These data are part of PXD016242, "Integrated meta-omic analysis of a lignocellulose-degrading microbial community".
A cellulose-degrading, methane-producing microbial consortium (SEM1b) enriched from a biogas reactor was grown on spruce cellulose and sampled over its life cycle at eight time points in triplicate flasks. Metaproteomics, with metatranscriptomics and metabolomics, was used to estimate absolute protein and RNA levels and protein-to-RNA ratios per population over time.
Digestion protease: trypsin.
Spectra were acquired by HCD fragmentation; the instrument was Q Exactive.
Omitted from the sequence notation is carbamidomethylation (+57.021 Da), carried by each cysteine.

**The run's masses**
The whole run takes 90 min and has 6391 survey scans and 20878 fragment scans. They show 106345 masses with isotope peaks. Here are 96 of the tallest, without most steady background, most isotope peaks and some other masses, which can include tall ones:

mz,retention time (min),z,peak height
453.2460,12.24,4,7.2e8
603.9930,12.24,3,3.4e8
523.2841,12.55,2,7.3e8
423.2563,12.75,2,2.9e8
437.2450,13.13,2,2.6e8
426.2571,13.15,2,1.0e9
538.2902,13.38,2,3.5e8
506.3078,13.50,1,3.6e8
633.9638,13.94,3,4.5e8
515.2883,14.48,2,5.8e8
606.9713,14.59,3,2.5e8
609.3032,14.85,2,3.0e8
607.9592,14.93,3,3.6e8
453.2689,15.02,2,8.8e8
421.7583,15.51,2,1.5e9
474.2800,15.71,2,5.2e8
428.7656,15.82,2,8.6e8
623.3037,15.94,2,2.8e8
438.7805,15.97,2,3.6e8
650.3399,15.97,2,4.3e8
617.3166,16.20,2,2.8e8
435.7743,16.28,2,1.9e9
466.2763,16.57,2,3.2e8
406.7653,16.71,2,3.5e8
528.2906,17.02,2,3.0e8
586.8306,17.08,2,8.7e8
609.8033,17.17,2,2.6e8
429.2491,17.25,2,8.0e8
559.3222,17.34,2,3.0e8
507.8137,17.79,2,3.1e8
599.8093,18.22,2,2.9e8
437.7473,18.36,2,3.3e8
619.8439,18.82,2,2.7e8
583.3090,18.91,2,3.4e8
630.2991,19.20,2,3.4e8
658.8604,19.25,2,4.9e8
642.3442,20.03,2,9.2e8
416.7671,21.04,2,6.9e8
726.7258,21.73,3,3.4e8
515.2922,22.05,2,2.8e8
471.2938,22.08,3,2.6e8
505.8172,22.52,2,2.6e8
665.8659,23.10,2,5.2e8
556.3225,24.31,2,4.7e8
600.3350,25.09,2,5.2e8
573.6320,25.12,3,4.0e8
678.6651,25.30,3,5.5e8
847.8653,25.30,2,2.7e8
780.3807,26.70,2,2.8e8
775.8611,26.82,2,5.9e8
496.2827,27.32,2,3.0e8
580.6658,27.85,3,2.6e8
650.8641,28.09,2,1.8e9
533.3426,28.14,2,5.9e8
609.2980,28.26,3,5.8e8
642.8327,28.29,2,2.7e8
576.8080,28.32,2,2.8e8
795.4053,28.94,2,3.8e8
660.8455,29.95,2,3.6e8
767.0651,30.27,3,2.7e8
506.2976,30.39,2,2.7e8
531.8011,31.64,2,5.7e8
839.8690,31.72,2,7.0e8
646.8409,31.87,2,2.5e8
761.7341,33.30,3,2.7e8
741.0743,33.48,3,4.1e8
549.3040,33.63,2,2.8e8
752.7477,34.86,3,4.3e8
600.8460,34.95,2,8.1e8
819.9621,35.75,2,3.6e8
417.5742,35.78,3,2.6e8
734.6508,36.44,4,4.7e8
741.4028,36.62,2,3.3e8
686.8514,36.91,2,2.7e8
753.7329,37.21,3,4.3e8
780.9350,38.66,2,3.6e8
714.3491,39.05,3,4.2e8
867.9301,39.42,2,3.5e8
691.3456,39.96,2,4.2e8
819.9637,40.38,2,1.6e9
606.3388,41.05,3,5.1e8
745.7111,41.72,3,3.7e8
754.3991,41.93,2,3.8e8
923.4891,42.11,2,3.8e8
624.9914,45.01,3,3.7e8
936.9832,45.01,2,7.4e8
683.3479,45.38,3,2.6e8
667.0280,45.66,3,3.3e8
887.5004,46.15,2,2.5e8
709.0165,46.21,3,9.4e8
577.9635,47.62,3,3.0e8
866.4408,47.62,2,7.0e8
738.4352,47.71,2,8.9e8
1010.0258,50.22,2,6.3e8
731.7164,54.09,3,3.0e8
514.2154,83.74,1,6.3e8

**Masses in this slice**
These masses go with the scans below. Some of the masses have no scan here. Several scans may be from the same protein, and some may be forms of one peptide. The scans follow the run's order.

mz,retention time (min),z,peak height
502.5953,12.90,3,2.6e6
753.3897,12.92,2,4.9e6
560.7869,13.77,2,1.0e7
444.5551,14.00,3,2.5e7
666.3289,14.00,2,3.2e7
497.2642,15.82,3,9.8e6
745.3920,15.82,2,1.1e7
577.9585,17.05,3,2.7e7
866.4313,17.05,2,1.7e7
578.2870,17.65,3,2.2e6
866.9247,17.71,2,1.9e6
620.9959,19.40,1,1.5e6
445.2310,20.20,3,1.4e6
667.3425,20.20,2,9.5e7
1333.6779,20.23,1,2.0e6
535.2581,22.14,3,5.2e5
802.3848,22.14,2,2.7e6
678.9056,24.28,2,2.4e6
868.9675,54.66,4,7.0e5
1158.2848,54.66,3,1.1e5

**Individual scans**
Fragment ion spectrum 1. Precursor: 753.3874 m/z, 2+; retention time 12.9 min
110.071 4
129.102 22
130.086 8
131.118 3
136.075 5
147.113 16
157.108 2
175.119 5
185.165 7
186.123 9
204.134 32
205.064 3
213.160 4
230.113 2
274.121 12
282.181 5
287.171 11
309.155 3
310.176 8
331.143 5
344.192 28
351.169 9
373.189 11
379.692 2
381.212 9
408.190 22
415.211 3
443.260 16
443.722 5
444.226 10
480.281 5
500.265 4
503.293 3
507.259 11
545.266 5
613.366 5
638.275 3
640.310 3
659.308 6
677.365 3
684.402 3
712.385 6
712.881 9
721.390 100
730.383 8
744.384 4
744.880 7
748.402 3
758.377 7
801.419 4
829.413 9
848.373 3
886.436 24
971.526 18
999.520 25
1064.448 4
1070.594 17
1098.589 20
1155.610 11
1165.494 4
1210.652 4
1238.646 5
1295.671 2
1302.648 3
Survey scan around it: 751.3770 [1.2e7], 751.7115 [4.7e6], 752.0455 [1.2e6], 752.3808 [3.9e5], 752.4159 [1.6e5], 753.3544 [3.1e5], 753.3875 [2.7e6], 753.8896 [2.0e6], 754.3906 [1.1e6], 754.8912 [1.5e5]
Match: RASTENVAGIVGM[Oxidation]GK
Estimated confidence: very high, 99%
Source protein: Cysteine desulfurase IscS (iscS, A3DDC6, Acetivibrio thermocellus)
What each peak is: 721.390 is parent-CH4SO(2+), 204.134 is y2, 344.192 is y4-CH4SO, 999.520 is b10, 886.436 is b9, 408.190 is y4, 129.102 is y1-H2O, 1098.589 is b11, 971.526 is a10, 1070.594 is a11, 443.260 is y5-CH4SO, 147.113 is y1, 507.259 is y5, 1155.610 is b12, 287.171 is y3-CH4SO, 829.413 is b8, 351.169 is y3, 186.123 is y2-H2O, 730.383 is a7, 130.086 is y1-NH3, 758.377 is b7, 744.880 is parent-NH3(2+), 659.308 is b6, 443.722 is b9(2+), 545.266 is b5, 613.366 is y7-CH4SO, 1238.646 is b13-CH4SO, 500.265 is b10(2+), 744.384 is parent-H2O(2+), 801.419 is a8, 748.402 is y8, 677.365 is y7, 684.402 is y8-CH4SO, 1302.648 is b13, 415.211 is b8(2+), 1295.671 is b14-CH4SO, 379.692 is b7(2+)
Looks chimeric with: LVQTSEDDDTNIR, charge 2, m/z 753.35; its peaks: 175.119 is y1, 213.160 is b2, 503.293 is y4, 848.373 is y7, 1064.448 is y9, 1165.494 is y10

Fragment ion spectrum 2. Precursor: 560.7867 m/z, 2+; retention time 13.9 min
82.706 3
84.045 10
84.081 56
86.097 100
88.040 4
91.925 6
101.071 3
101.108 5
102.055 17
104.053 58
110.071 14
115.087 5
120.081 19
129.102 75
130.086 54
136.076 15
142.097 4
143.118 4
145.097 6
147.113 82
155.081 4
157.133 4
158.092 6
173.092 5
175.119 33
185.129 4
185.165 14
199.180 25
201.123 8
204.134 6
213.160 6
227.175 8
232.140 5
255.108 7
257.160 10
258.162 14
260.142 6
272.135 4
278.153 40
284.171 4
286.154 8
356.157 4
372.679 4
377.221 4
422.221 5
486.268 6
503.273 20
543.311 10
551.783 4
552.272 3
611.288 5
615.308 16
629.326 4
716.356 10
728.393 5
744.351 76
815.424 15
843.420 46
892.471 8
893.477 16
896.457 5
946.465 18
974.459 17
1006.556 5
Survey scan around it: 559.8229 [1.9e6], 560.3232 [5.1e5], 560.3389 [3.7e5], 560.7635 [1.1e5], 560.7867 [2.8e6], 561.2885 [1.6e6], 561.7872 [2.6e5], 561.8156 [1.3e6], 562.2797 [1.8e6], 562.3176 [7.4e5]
Match: DRTIEEVMK
Estimated confidence: very high, 99%
Source protein: Cysteine desulfurase IscS (iscS, A3DDC6, Acetivibrio thermocellus)
What each peak is: 86.097 is imm(L/I), 147.113 is y1, 744.351 is b6, 129.102 is y1-H2O, 104.053 is imm(M), 84.081 is imm(K-NH3), 130.086 is y1-NH3, 843.420 is b7, 278.153 is y2, 503.273 is y8(2+), 946.465 is a8, 102.055 is imm(E), 974.459 is b8, 615.308 is b5, 815.424 is a7, 716.356 is a6, 84.045 is imm(E-H2O), 255.108 is b2-NH3, 260.142 is y2-H2O, 486.268 is b4, 101.108 is imm(K), 272.135 is b2, 377.221 is y3, 88.040 is a1, 551.783 is parent-H2O(2+), 372.679 is b6(2+), 356.157 is b3-NH3, 552.272 is parent-NH3(2+)

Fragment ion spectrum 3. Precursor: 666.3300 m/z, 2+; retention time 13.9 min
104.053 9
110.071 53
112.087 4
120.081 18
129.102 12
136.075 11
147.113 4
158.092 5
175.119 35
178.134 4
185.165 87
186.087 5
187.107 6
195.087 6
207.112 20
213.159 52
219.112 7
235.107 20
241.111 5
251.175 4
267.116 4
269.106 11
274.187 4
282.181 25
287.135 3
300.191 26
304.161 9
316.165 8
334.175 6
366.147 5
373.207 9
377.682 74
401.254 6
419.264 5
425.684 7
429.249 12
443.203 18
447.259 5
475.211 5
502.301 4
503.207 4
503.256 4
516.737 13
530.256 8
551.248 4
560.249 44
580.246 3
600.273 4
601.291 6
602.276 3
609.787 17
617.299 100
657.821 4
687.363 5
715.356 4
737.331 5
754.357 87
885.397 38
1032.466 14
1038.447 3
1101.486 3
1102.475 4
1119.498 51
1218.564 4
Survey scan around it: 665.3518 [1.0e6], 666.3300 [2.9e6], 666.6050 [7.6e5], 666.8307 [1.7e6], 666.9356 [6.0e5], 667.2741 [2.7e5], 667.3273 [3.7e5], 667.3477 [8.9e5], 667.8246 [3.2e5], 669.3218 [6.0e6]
Match: IVSFMHGGAQER
Estimated confidence: very high, 99%
Source protein: Cysteine desulfurase IscS (iscS, A3DDC6, Acetivibrio thermocellus)
What each peak is: 617.299 is y6, 185.165 is a2, 754.357 is y7, 377.682 is y7(2+), 110.071 is imm(H), 213.159 is b2, 1119.498 is y10, 560.249 is y10(2+), 885.397 is y8, 175.119 is y1, 300.191 is b3, 282.181 is b3-H2O, 235.107 is int SF, 207.112 is int SF-CO, 120.081 is imm(F), 443.203 is y8(2+), 609.787 is y11(2+), 1032.466 is y9, 516.737 is y9(2+), 429.249 is b4-H2O, 269.106 is int MH, 304.161 is y2, 104.053 is imm(M), 316.165 is int VSF-H2O, 334.175 is int VSF, 187.107 is int VS, 195.087 is int HG, 419.264 is a4, 186.087 is int GGA, 366.147 is int SFM, 241.111 is int MH-CO, 737.331 is y7-NH3, 447.259 is b4, 158.092 is y1-NH3, 687.363 is a6, 551.248 is y10-H2O(2+), 1102.475 is y10-NH3, 503.207 is int SFMH, 600.273 is y6-NH3, 503.256 is y4, 1218.564 is y11, 112.087 is imm(R-NH3), 715.356 is b6, 657.821 is parent-NH3(2+), 1101.486 is y10-H2O, 287.135 is y2-NH3

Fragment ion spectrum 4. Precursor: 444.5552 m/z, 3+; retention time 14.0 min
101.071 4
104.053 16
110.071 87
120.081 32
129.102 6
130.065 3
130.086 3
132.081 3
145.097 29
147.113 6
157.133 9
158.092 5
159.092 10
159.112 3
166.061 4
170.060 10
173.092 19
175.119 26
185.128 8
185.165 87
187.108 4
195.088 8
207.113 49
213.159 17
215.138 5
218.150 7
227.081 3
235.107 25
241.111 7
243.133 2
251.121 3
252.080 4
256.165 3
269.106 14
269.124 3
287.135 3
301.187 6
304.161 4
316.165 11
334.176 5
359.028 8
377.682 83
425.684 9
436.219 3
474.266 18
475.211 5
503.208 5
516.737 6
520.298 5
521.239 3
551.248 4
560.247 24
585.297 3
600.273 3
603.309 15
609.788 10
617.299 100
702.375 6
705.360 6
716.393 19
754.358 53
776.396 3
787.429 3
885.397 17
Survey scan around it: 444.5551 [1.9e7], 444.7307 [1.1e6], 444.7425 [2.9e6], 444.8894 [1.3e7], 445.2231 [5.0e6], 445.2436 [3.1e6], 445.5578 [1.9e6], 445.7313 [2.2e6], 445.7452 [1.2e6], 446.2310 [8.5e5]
The same neutral mass as scan 3, at another charge and at about the same time. The peaks in common include that scan's y1, y2, y6, y7, y7(2+), y8, y9(2+) and y11(2+).
Match: IVSFMHGGAQER
Estimated confidence: very high, 99%
Source protein: Cysteine desulfurase IscS (iscS, A3DDC6, Acetivibrio thermocellus)
What each peak is: 617.299 is y6, 110.071 is imm(H), 185.165 is a2, 377.682 is y7(2+), 754.358 is y7, 207.113 is int SF-CO, 120.081 is imm(F), 175.119 is y1, 235.107 is int SF, 885.397 is y8, 213.159 is b2, 104.053 is imm(M), 269.106 is int MH, 316.165 is int VSF-H2O, 609.788 is y11(2+), 195.088 is int HG, 241.111 is int MH-CO, 516.737 is y9(2+), 158.092 is y1-NH3, 503.208 is int SFMH, 334.176 is int VSF, 101.071 is imm(Q), 187.108 is int VS, 304.161 is y2, 551.248 is y10-H2O(2+), 600.273 is y6-NH3, 287.135 is y2-NH3, 159.112 is int VS-CO

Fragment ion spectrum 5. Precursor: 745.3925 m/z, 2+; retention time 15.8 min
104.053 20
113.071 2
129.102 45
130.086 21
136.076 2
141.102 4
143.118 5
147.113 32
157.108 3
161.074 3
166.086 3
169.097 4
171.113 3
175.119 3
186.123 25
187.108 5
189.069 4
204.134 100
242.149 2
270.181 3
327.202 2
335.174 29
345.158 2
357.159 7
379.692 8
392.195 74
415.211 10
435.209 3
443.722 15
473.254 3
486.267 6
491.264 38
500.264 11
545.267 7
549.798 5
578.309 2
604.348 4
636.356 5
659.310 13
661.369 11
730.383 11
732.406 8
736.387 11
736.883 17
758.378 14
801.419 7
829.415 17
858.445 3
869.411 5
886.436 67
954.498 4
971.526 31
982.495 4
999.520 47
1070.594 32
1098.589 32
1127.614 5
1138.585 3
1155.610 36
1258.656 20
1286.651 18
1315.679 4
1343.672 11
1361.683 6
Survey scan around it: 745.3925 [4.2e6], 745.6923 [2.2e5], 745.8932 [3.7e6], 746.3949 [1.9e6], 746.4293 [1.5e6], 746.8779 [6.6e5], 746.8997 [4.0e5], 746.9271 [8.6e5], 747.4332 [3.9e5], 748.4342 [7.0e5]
Relative to scan 1, the neutral mass is about 15.99 Da lighter. The peaks in common include that scan's b9, b9(2+), b10, b10(2+), b11, b12, y1 and y2. Moved by the same mass: scan 1's b13 to 1286.651, y3 to 335.174, y4 to 392.195, y5 to 491.264, y7 to 661.369.
Match: RASTENVAGIVGMGK
Estimated confidence: very high, 99%
Source protein: Cysteine desulfurase IscS (iscS, A3DDC6, Acetivibrio thermocellus)
What each peak is: 204.134 is y2, 392.195 is y4, 886.436 is b9, 999.520 is b10, 129.102 is y1-H2O, 491.264 is y5, 1155.610 is b12, 1098.589 is b11, 147.113 is y1, 1070.594 is a11, 971.526 is a10, 335.174 is y3, 186.123 is y2-H2O, 130.086 is y1-NH3, 104.053 is imm(M), 1258.656 is a13, 1286.651 is b13, 829.415 is b8, 736.883 is parent-NH3(2+), 443.722 is b9(2+), 758.378 is b7, 659.310 is b6, 730.383 is a7, 1343.672 is b14, 736.387 is parent-H2O(2+), 661.369 is y7, 500.264 is b10(2+), 415.211 is b8(2+), 732.406 is y8, 379.692 is b7(2+), 545.267 is b5, 801.419 is a8, 143.118 is int VA-CO, 187.108 is y2-NH3, 549.798 is b11(2+), 869.411 is b9-NH3, 1127.614 is a12, 982.495 is b10-NH3, 1315.679 is a14, 189.069 is int GM, 604.348 is y6, 435.209 is b9-NH3(2+), 270.181 is int GIV, 161.074 is int GM-CO, 1138.585 is b12-NH3, 171.113 is int VA, 858.445 is a9, 345.158 is int VGMG, 327.202 is int GIVG, 242.149 is int AGI, 578.309 is b12(2+)

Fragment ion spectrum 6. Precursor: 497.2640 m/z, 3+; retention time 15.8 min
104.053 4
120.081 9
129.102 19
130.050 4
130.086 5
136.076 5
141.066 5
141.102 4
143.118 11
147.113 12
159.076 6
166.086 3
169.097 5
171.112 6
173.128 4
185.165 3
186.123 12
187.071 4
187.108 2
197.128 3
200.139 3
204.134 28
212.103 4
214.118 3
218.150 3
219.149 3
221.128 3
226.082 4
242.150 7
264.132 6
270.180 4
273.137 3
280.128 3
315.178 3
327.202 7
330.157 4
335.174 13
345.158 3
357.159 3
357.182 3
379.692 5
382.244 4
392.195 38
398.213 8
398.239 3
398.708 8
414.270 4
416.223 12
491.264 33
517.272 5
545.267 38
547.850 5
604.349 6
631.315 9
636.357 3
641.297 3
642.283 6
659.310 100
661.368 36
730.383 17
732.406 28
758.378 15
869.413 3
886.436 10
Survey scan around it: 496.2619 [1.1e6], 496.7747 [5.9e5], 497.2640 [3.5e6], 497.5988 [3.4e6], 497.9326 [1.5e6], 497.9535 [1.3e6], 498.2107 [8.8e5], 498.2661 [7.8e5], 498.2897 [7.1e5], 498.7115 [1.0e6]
Same neutral mass as scan 5, at another charge and at about the same time. The peaks in common include that scan's y1, y2, y3, y4, y5, y6, y7 and y8.
Match: RASTENVAGIVGMGK
Estimated confidence: very high, 99%
Source protein: Cysteine desulfurase IscS (iscS, A3DDC6, Acetivibrio thermocellus)
What each peak is: 659.310 is b6, 545.267 is b5, 392.195 is y4, 661.368 is y7, 491.264 is y5, 204.134 is y2, 732.406 is y8, 129.102 is y1-H2O, 730.383 is a7, 758.378 is b7, 335.174 is y3, 186.123 is y2-H2O, 416.223 is b4, 147.113 is y1, 143.118 is int VA-CO, 886.436 is b9, 631.315 is a6, 398.213 is b4-H2O, 242.150 is int AGI, 327.202 is int GIVG, 642.283 is b6-NH3, 159.076 is int AS, 171.112 is int VA, 264.132 is b5-H2O(2+), 604.349 is y6, 517.272 is a5, 141.066 is int AS-H2O, 130.086 is y1-NH3, 379.692 is b7(2+), 104.053 is imm(M), 330.157 is b6(2+), 270.180 is int GIV, 869.413 is b9-NH3, 315.178 is b3, 641.297 is b6-H2O, 345.158 is int VGMG, 214.118 is int NV, 273.137 is b5(2+), 187.108 is y2-NH3

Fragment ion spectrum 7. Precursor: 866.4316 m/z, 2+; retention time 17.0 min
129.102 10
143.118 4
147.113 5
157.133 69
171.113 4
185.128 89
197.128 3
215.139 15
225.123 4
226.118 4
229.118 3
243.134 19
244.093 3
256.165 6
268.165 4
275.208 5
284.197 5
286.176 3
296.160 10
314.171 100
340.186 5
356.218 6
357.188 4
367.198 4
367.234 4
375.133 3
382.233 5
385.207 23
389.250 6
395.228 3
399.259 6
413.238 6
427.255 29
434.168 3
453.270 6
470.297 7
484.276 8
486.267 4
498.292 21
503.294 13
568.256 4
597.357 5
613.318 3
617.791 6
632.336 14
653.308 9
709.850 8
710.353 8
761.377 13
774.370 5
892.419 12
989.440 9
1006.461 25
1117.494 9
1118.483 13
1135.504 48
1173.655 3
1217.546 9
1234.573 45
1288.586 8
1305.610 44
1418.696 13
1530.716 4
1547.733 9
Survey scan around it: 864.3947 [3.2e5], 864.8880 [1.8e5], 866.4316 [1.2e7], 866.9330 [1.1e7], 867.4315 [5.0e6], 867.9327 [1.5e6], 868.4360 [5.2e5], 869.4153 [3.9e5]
Match: AIELAVENMEENNKK
Estimated confidence: very high, 99%
Source protein: Cysteine desulfurase IscS (iscS, A3DDC6, Acetivibrio thermocellus)
What each peak is: 314.171 is b3, 185.128 is b2, 157.133 is a2, 1135.504 is y9, 1234.573 is y10, 1305.610 is y11, 427.255 is b4, 1006.461 is y8, 498.292 is b5, 243.134 is int IE, 215.139 is int IE-CO, 632.336 is y5, 1418.696 is y12, 761.377 is y6, 1118.483 is y9-NH3, 503.294 is y4, 892.419 is y7, 296.160 is b3-H2O, 129.102 is y1-H2O, 1117.494 is y9-H2O, 1547.733 is y13, 653.308 is y11(2+), 989.440 is y8-NH3, 1217.546 is y10-NH3, 1288.586 is y11-NH3, 710.353 is y12(2+) iso1, 709.850 is y12(2+), 470.297 is a5, 399.259 is a4, 389.250 is y3, 413.238 is int ELAV, 356.218 is int IEL, 617.791 is y10(2+), 275.208 is y2, 147.113 is y1, 774.370 is y13(2+), 284.197 is int LAV, 597.357 is b6, 171.113 is int AV, 143.118 is int AV-CO, 486.267 is y4-NH3, 1530.716 is y13-NH3, 225.123 is int IE-H2O, 357.188 is int NNK, 568.256 is y9(2+), 375.133 is int ENM, 244.093 is int EN, 286.176 is a3, 229.118 is int VE

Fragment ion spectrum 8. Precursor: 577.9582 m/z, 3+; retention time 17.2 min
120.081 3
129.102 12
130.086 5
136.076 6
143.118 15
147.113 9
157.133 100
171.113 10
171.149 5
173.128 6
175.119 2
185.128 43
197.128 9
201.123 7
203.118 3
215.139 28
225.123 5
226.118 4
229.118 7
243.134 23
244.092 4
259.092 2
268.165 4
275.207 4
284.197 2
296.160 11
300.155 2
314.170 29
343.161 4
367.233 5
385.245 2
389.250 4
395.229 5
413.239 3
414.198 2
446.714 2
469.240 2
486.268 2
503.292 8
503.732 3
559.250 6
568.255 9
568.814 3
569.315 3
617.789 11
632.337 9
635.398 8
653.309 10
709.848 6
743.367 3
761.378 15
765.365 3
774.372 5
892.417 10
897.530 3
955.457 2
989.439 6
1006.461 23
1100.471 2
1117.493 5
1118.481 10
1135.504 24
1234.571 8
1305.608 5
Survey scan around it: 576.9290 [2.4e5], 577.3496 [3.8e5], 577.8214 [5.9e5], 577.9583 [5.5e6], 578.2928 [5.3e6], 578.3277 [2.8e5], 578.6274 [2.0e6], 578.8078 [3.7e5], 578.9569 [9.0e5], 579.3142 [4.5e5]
Same neutral mass as scan 7, in a different charge state and at about the same time. Shared peaks include that scan's y9, y9(2+), y10, y10(2+), y11, y11(2+), y12(2+) and y13(2+).
Match: AIELAVENMEENNKK
Estimated confidence: very high, 99%
Source protein: Cysteine desulfurase IscS (iscS, A3DDC6, Acetivibrio thermocellus)
What each peak is: 157.133 is a2, 185.128 is b2, 314.170 is b3, 215.139 is int IE-CO, 1135.504 is y9, 243.134 is int IE, 1006.461 is y8, 761.378 is y6, 143.118 is int AV-CO, 129.102 is y1-H2O, 617.789 is y10(2+), 296.160 is b3-H2O, 653.309 is y11(2+), 171.113 is int AV, 1118.481 is y9-NH3, 892.417 is y7, 632.337 is y5, 147.113 is y1, 568.255 is y9(2+), 503.292 is y4, 1234.571 is y10, 201.123 is int VE-CO, 229.118 is int VE, 709.848 is y12(2+), 559.250 is y9-H2O(2+), 989.439 is y8-NH3, 1305.608 is y11, 1117.493 is y9-H2O, 774.372 is y13(2+), 225.123 is int IE-H2O, 130.086 is y1-NH3, 244.092 is int EN, 275.207 is y2, 389.250 is y3, 343.161 is int VEN, 503.732 is y8(2+), 413.239 is int ELAV, 765.365 is y13-H2O(2+), 743.367 is y6-H2O, 284.197 is int LAV, 446.714 is y7(2+), 300.155 is int AVE, 259.092 is int EE, 414.198 is int AVEN, 486.268 is y4-NH3

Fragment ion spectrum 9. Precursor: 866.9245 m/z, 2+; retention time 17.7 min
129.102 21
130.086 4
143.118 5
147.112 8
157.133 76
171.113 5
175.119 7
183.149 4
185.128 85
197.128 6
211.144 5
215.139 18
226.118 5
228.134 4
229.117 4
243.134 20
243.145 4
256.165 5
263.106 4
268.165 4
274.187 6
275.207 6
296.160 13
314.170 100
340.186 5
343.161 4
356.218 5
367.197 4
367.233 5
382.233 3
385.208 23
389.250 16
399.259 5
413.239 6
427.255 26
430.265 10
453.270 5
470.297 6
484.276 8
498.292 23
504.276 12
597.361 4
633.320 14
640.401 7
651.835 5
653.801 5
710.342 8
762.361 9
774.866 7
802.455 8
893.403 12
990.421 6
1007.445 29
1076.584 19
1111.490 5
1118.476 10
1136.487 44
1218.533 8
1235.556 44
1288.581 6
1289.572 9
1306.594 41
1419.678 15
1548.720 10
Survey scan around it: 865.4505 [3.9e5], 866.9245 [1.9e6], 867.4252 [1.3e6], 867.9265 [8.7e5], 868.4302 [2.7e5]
Against scan 8, this peptide measures about 0.98 Da heavier. The peaks in common include scan 8's b2, b3, y1, y2 and y3. Shifted by that mass: that scan's y4 to 504.276, y5 to 633.320, y6 to 762.361, y7 to 893.403, y8 to 1007.445.
Match: AIELAVENMEEN[Deamidated]NKK
Estimated confidence: very high, 98%
Source protein: Cysteine desulfurase IscS (iscS, A3DDC6, Acetivibrio thermocellus)
What each peak is: 314.170 is b3, 185.128 is b2, 157.133 is a2, 1136.487 is y9, 1235.556 is y10, 1306.594 is y11, 1007.445 is y8, 427.255 is b4, 498.292 is b5, 129.102 is y1-H2O, 243.134 is int IE, 215.139 is int IE-CO, 389.250 is y3, 1419.678 is y12, 633.320 is y5, 296.160 is b3-H2O, 893.403 is y7, 504.276 is y4, 1118.476 is y9-H2O, 1548.720 is y13, 762.361 is y6, 1289.572 is y11-NH3, 710.342 is y12(2+), 1218.533 is y10-NH3, 147.112 is y1, 774.866 is y13(2+), 275.207 is y2, 413.239 is int ELAV, 990.421 is y8-NH3, 470.297 is a5, 1288.581 is y11-H2O, 399.259 is a4, 653.801 is y11(2+), 143.118 is int AV-CO, 356.218 is int IEL, 171.113 is int AV, 343.161 is int VEN, 597.361 is b6, 130.086 is y1-NH3, 229.117 is int VE, 243.145 is int NK

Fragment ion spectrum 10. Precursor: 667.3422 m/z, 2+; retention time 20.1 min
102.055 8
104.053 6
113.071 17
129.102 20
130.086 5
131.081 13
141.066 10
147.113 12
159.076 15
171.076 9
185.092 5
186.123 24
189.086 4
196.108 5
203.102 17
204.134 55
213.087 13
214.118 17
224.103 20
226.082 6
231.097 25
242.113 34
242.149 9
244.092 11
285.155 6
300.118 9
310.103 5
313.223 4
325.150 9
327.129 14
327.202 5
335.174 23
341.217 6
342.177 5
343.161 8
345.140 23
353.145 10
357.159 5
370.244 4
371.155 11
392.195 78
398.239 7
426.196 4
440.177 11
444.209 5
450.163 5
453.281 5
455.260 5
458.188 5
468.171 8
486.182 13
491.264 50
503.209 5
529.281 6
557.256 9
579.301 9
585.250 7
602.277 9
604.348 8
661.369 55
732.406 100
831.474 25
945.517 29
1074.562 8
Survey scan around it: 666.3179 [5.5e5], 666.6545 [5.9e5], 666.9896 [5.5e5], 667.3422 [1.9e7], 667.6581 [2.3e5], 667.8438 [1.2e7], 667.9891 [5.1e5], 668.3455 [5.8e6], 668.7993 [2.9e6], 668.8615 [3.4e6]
Relative to scan 6, this peptide measures about 156.10 Da lighter. Shared peaks include that scan's y1, y2, y3, y4, y5, y6, y7 and y8. Shifted by that mass: scan 6's b3 to 159.076 (b2 here), b6 to 503.209 (b5 here), b7 to 602.277 (b6 here).
Match: ASTENVAGIVGMGK
Estimated confidence: very high, 99%
Source protein: Cysteine desulfurase IscS (iscS, A3DDC6, Acetivibrio thermocellus)
What each peak is: 732.406 is y8, 392.195 is y4, 204.134 is y2, 661.369 is y7, 491.264 is y5, 242.113 is b3-H2O, 945.517 is y10, 231.097 is int TE, 831.474 is y9, 186.123 is y2-H2O, 335.174 is y3, 345.140 is int TEN, 129.102 is y1-H2O, 203.102 is int TE-CO, 214.118 is int NV, 159.076 is b2, 327.129 is int TEN-H2O, 213.087 is int TE-H2O, 131.081 is a2, 486.182 is b5-NH3, 147.113 is y1, 371.155 is b4-H2O, 244.092 is int EN, 141.066 is b2-H2O, 242.149 is int AGI, 171.076 is int ST-H2O, 602.277 is b6, 325.150 is int ENV-H2O, 579.301 is y12-H2O(2+), 343.161 is int ENV, 102.055 is imm(E), 604.348 is y6, 1074.562 is y11, 585.250 is b6-NH3, 226.082 is int EN-H2O, 285.155 is int NVA, 104.053 is imm(M), 341.217 is int VAGI, 327.202 is int GIVG, 444.209 is int TENV, 342.177 is int NVAG, 130.086 is y1-NH3, 503.209 is b5, 189.086 is int ST

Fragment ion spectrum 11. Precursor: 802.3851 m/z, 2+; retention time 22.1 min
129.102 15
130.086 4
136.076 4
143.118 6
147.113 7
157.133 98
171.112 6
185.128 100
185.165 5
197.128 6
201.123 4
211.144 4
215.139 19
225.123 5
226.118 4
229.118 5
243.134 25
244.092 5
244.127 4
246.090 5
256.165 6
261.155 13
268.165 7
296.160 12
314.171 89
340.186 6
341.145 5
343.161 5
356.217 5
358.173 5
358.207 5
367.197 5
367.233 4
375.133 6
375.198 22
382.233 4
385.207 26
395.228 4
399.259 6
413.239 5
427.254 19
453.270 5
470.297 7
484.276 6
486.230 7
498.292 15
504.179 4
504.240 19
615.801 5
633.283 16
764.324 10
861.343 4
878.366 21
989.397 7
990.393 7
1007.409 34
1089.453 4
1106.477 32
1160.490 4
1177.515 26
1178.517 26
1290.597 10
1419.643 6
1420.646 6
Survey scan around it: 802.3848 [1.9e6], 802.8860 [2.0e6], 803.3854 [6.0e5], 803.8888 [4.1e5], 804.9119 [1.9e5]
Against scan 7, this peptide measures about 128.09 Da lighter. The peaks in common include that scan's b2, b3, b4, b5 and y1. Shifted by that mass: that scan's y3 to 261.155 (y2 here), y4 to 375.198 (y3 here), y5 to 504.240 (y4 here), y6 to 633.283 (y5 here), y7 to 764.324 (y6 here).
Match: AIELAVENMEENNK
Estimated confidence: very high, 99%
Source protein: Cysteine desulfurase IscS (iscS, A3DDC6, Acetivibrio thermocellus)
What each peak is: 185.128 is b2, 157.133 is a2, 314.171 is b3, 1007.409 is y8, 1106.477 is y9, 1178.517 is y10 iso1, 1177.515 is y10, 243.134 is int IE, 375.198 is y3, 878.366 is y7, 215.139 is int IE-CO, 427.254 is b4, 504.240 is y4, 633.283 is y5, 498.292 is b5, 129.102 is y1-H2O, 261.155 is y2, 296.160 is b3-H2O, 1290.597 is y11, 764.324 is y6, 486.230 is y4-H2O, 147.113 is y1, 470.297 is a5, 990.393 is y8-H2O iso1, 989.397 is y8-H2O, 143.118 is int AV-CO, 375.133 is int ENM, 171.112 is int AV, 1420.646 is y12 iso1, 399.259 is a4, 1419.643 is y12, 358.173 is y3-NH3, 413.239 is int ELAV, 343.161 is int VEN, 246.090 is int NM, 356.217 is int IEL, 244.092 is int EN, 225.123 is int IE-H2O, 229.118 is int VE, 861.343 is y7-NH3, 504.179 is int ENME, 244.127 is y2-NH3, 201.123 is int VE-CO, 130.086 is y1-NH3, 1160.490 is y10-NH3, 1089.453 is y9-NH3

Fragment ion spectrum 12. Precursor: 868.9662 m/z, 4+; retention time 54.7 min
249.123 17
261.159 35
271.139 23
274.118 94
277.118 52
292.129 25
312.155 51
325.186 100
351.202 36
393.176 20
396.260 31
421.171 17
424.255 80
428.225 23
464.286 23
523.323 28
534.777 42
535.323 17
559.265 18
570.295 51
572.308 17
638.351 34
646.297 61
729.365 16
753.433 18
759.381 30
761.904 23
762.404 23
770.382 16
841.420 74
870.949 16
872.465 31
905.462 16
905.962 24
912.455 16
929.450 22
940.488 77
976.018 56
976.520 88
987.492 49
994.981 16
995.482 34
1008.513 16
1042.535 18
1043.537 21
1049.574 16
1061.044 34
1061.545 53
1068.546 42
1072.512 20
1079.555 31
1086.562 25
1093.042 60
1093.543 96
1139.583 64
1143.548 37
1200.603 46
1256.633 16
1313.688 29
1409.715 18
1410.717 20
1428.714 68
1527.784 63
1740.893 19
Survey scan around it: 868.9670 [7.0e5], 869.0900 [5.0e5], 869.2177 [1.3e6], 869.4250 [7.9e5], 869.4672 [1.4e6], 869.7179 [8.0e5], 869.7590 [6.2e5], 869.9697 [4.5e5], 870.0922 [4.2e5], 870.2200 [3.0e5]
Match: GVIFHTDAVQAVGNIPINVVDLNVDLLSMSGHK
Estimated confidence: very high, 99%
Source protein: Cysteine desulfurase IscS (iscS, A3DDC6, Acetivibrio thermocellus)
What each peak is: 325.186 is int NIP, 976.520 is y18(2+) iso1, 424.255 is int PINV, 940.488 is b9, 841.420 is b8, 1428.714 is y13, 1139.583 is b11, 1527.784 is y14, 646.297 is y6, 976.018 is y18(2+), 570.295 is b11(2+), 987.492 is y9, 1200.603 is y11, 1068.546 is b10, 534.777 is b10(2+), 261.159 is int IF, 638.351 is int PINVVD, 872.465 is y8, 759.381 is y7, 1313.688 is y12, 523.323 is int PINVV, 1086.562 is y10, 762.404 is b15(2+) iso1, 428.225 is y4, 271.139 is int VGN, 761.904 is b15(2+), 1410.717 is b14 iso1, 1740.893 is y16, 1409.715 is b14, 559.265 is y5, 770.382 is b7, 870.949 is y16(2+)
Looks chimeric with: GSFEPVDLFYGHIAGM[Oxidation]DAFALGFK, charge 3, m/z 869.09; its peaks: 292.129 is b3, 351.202 is y3, 421.171 is b4, 464.286 is y4, 535.323 is y5, 753.433 is y7, 1072.512 is y10, 1143.548 is y11, 1256.633 is y12

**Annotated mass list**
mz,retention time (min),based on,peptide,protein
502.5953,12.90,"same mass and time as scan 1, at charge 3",RASTENVAGIVGM[Oxidation]GK,iscS
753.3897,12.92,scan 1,RASTENVAGIVGM[Oxidation]GK,iscS
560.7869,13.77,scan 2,DRTIEEVMK,iscS
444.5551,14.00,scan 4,IVSFMHGGAQER,iscS
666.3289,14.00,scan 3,IVSFMHGGAQER,iscS
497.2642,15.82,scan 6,RASTENVAGIVGMGK,iscS
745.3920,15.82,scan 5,RASTENVAGIVGMGK,iscS
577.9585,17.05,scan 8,AIELAVENMEENNKK,iscS
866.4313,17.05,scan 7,AIELAVENMEENNKK,iscS
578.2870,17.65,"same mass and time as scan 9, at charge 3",AIELAVENMEEN[Deamidated]NKK,iscS
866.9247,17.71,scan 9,AIELAVENMEEN[Deamidated]NKK,iscS
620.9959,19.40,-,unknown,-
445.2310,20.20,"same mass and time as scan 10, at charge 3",ASTENVAGIVGMGK,iscS
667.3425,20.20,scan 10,ASTENVAGIVGMGK,iscS
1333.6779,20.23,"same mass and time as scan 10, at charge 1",ASTENVAGIVGMGK,iscS
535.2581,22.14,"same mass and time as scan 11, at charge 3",AIELAVENMEENNK,iscS
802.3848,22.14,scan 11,AIELAVENMEENNK,iscS
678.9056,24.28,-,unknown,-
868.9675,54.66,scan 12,GVIFHTDAVQAVGNIPINVVDLNVDLLSMSGHK,iscS
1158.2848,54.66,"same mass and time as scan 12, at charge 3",GVIFHTDAVQAVGNIPINVVDLNVDLLSMSGHK,iscS

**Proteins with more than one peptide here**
- Scans 1, 2, 3, 4, 5, 6, 7, 8, 9, 10, 11 and 12: 7 peptides of Cysteine desulfurase IscS (iscS, A3DDC6, Acetivibrio thermocellus). These scans cover residues 173-205, 223-234, 237-266 and 272-280 of its 394 residues.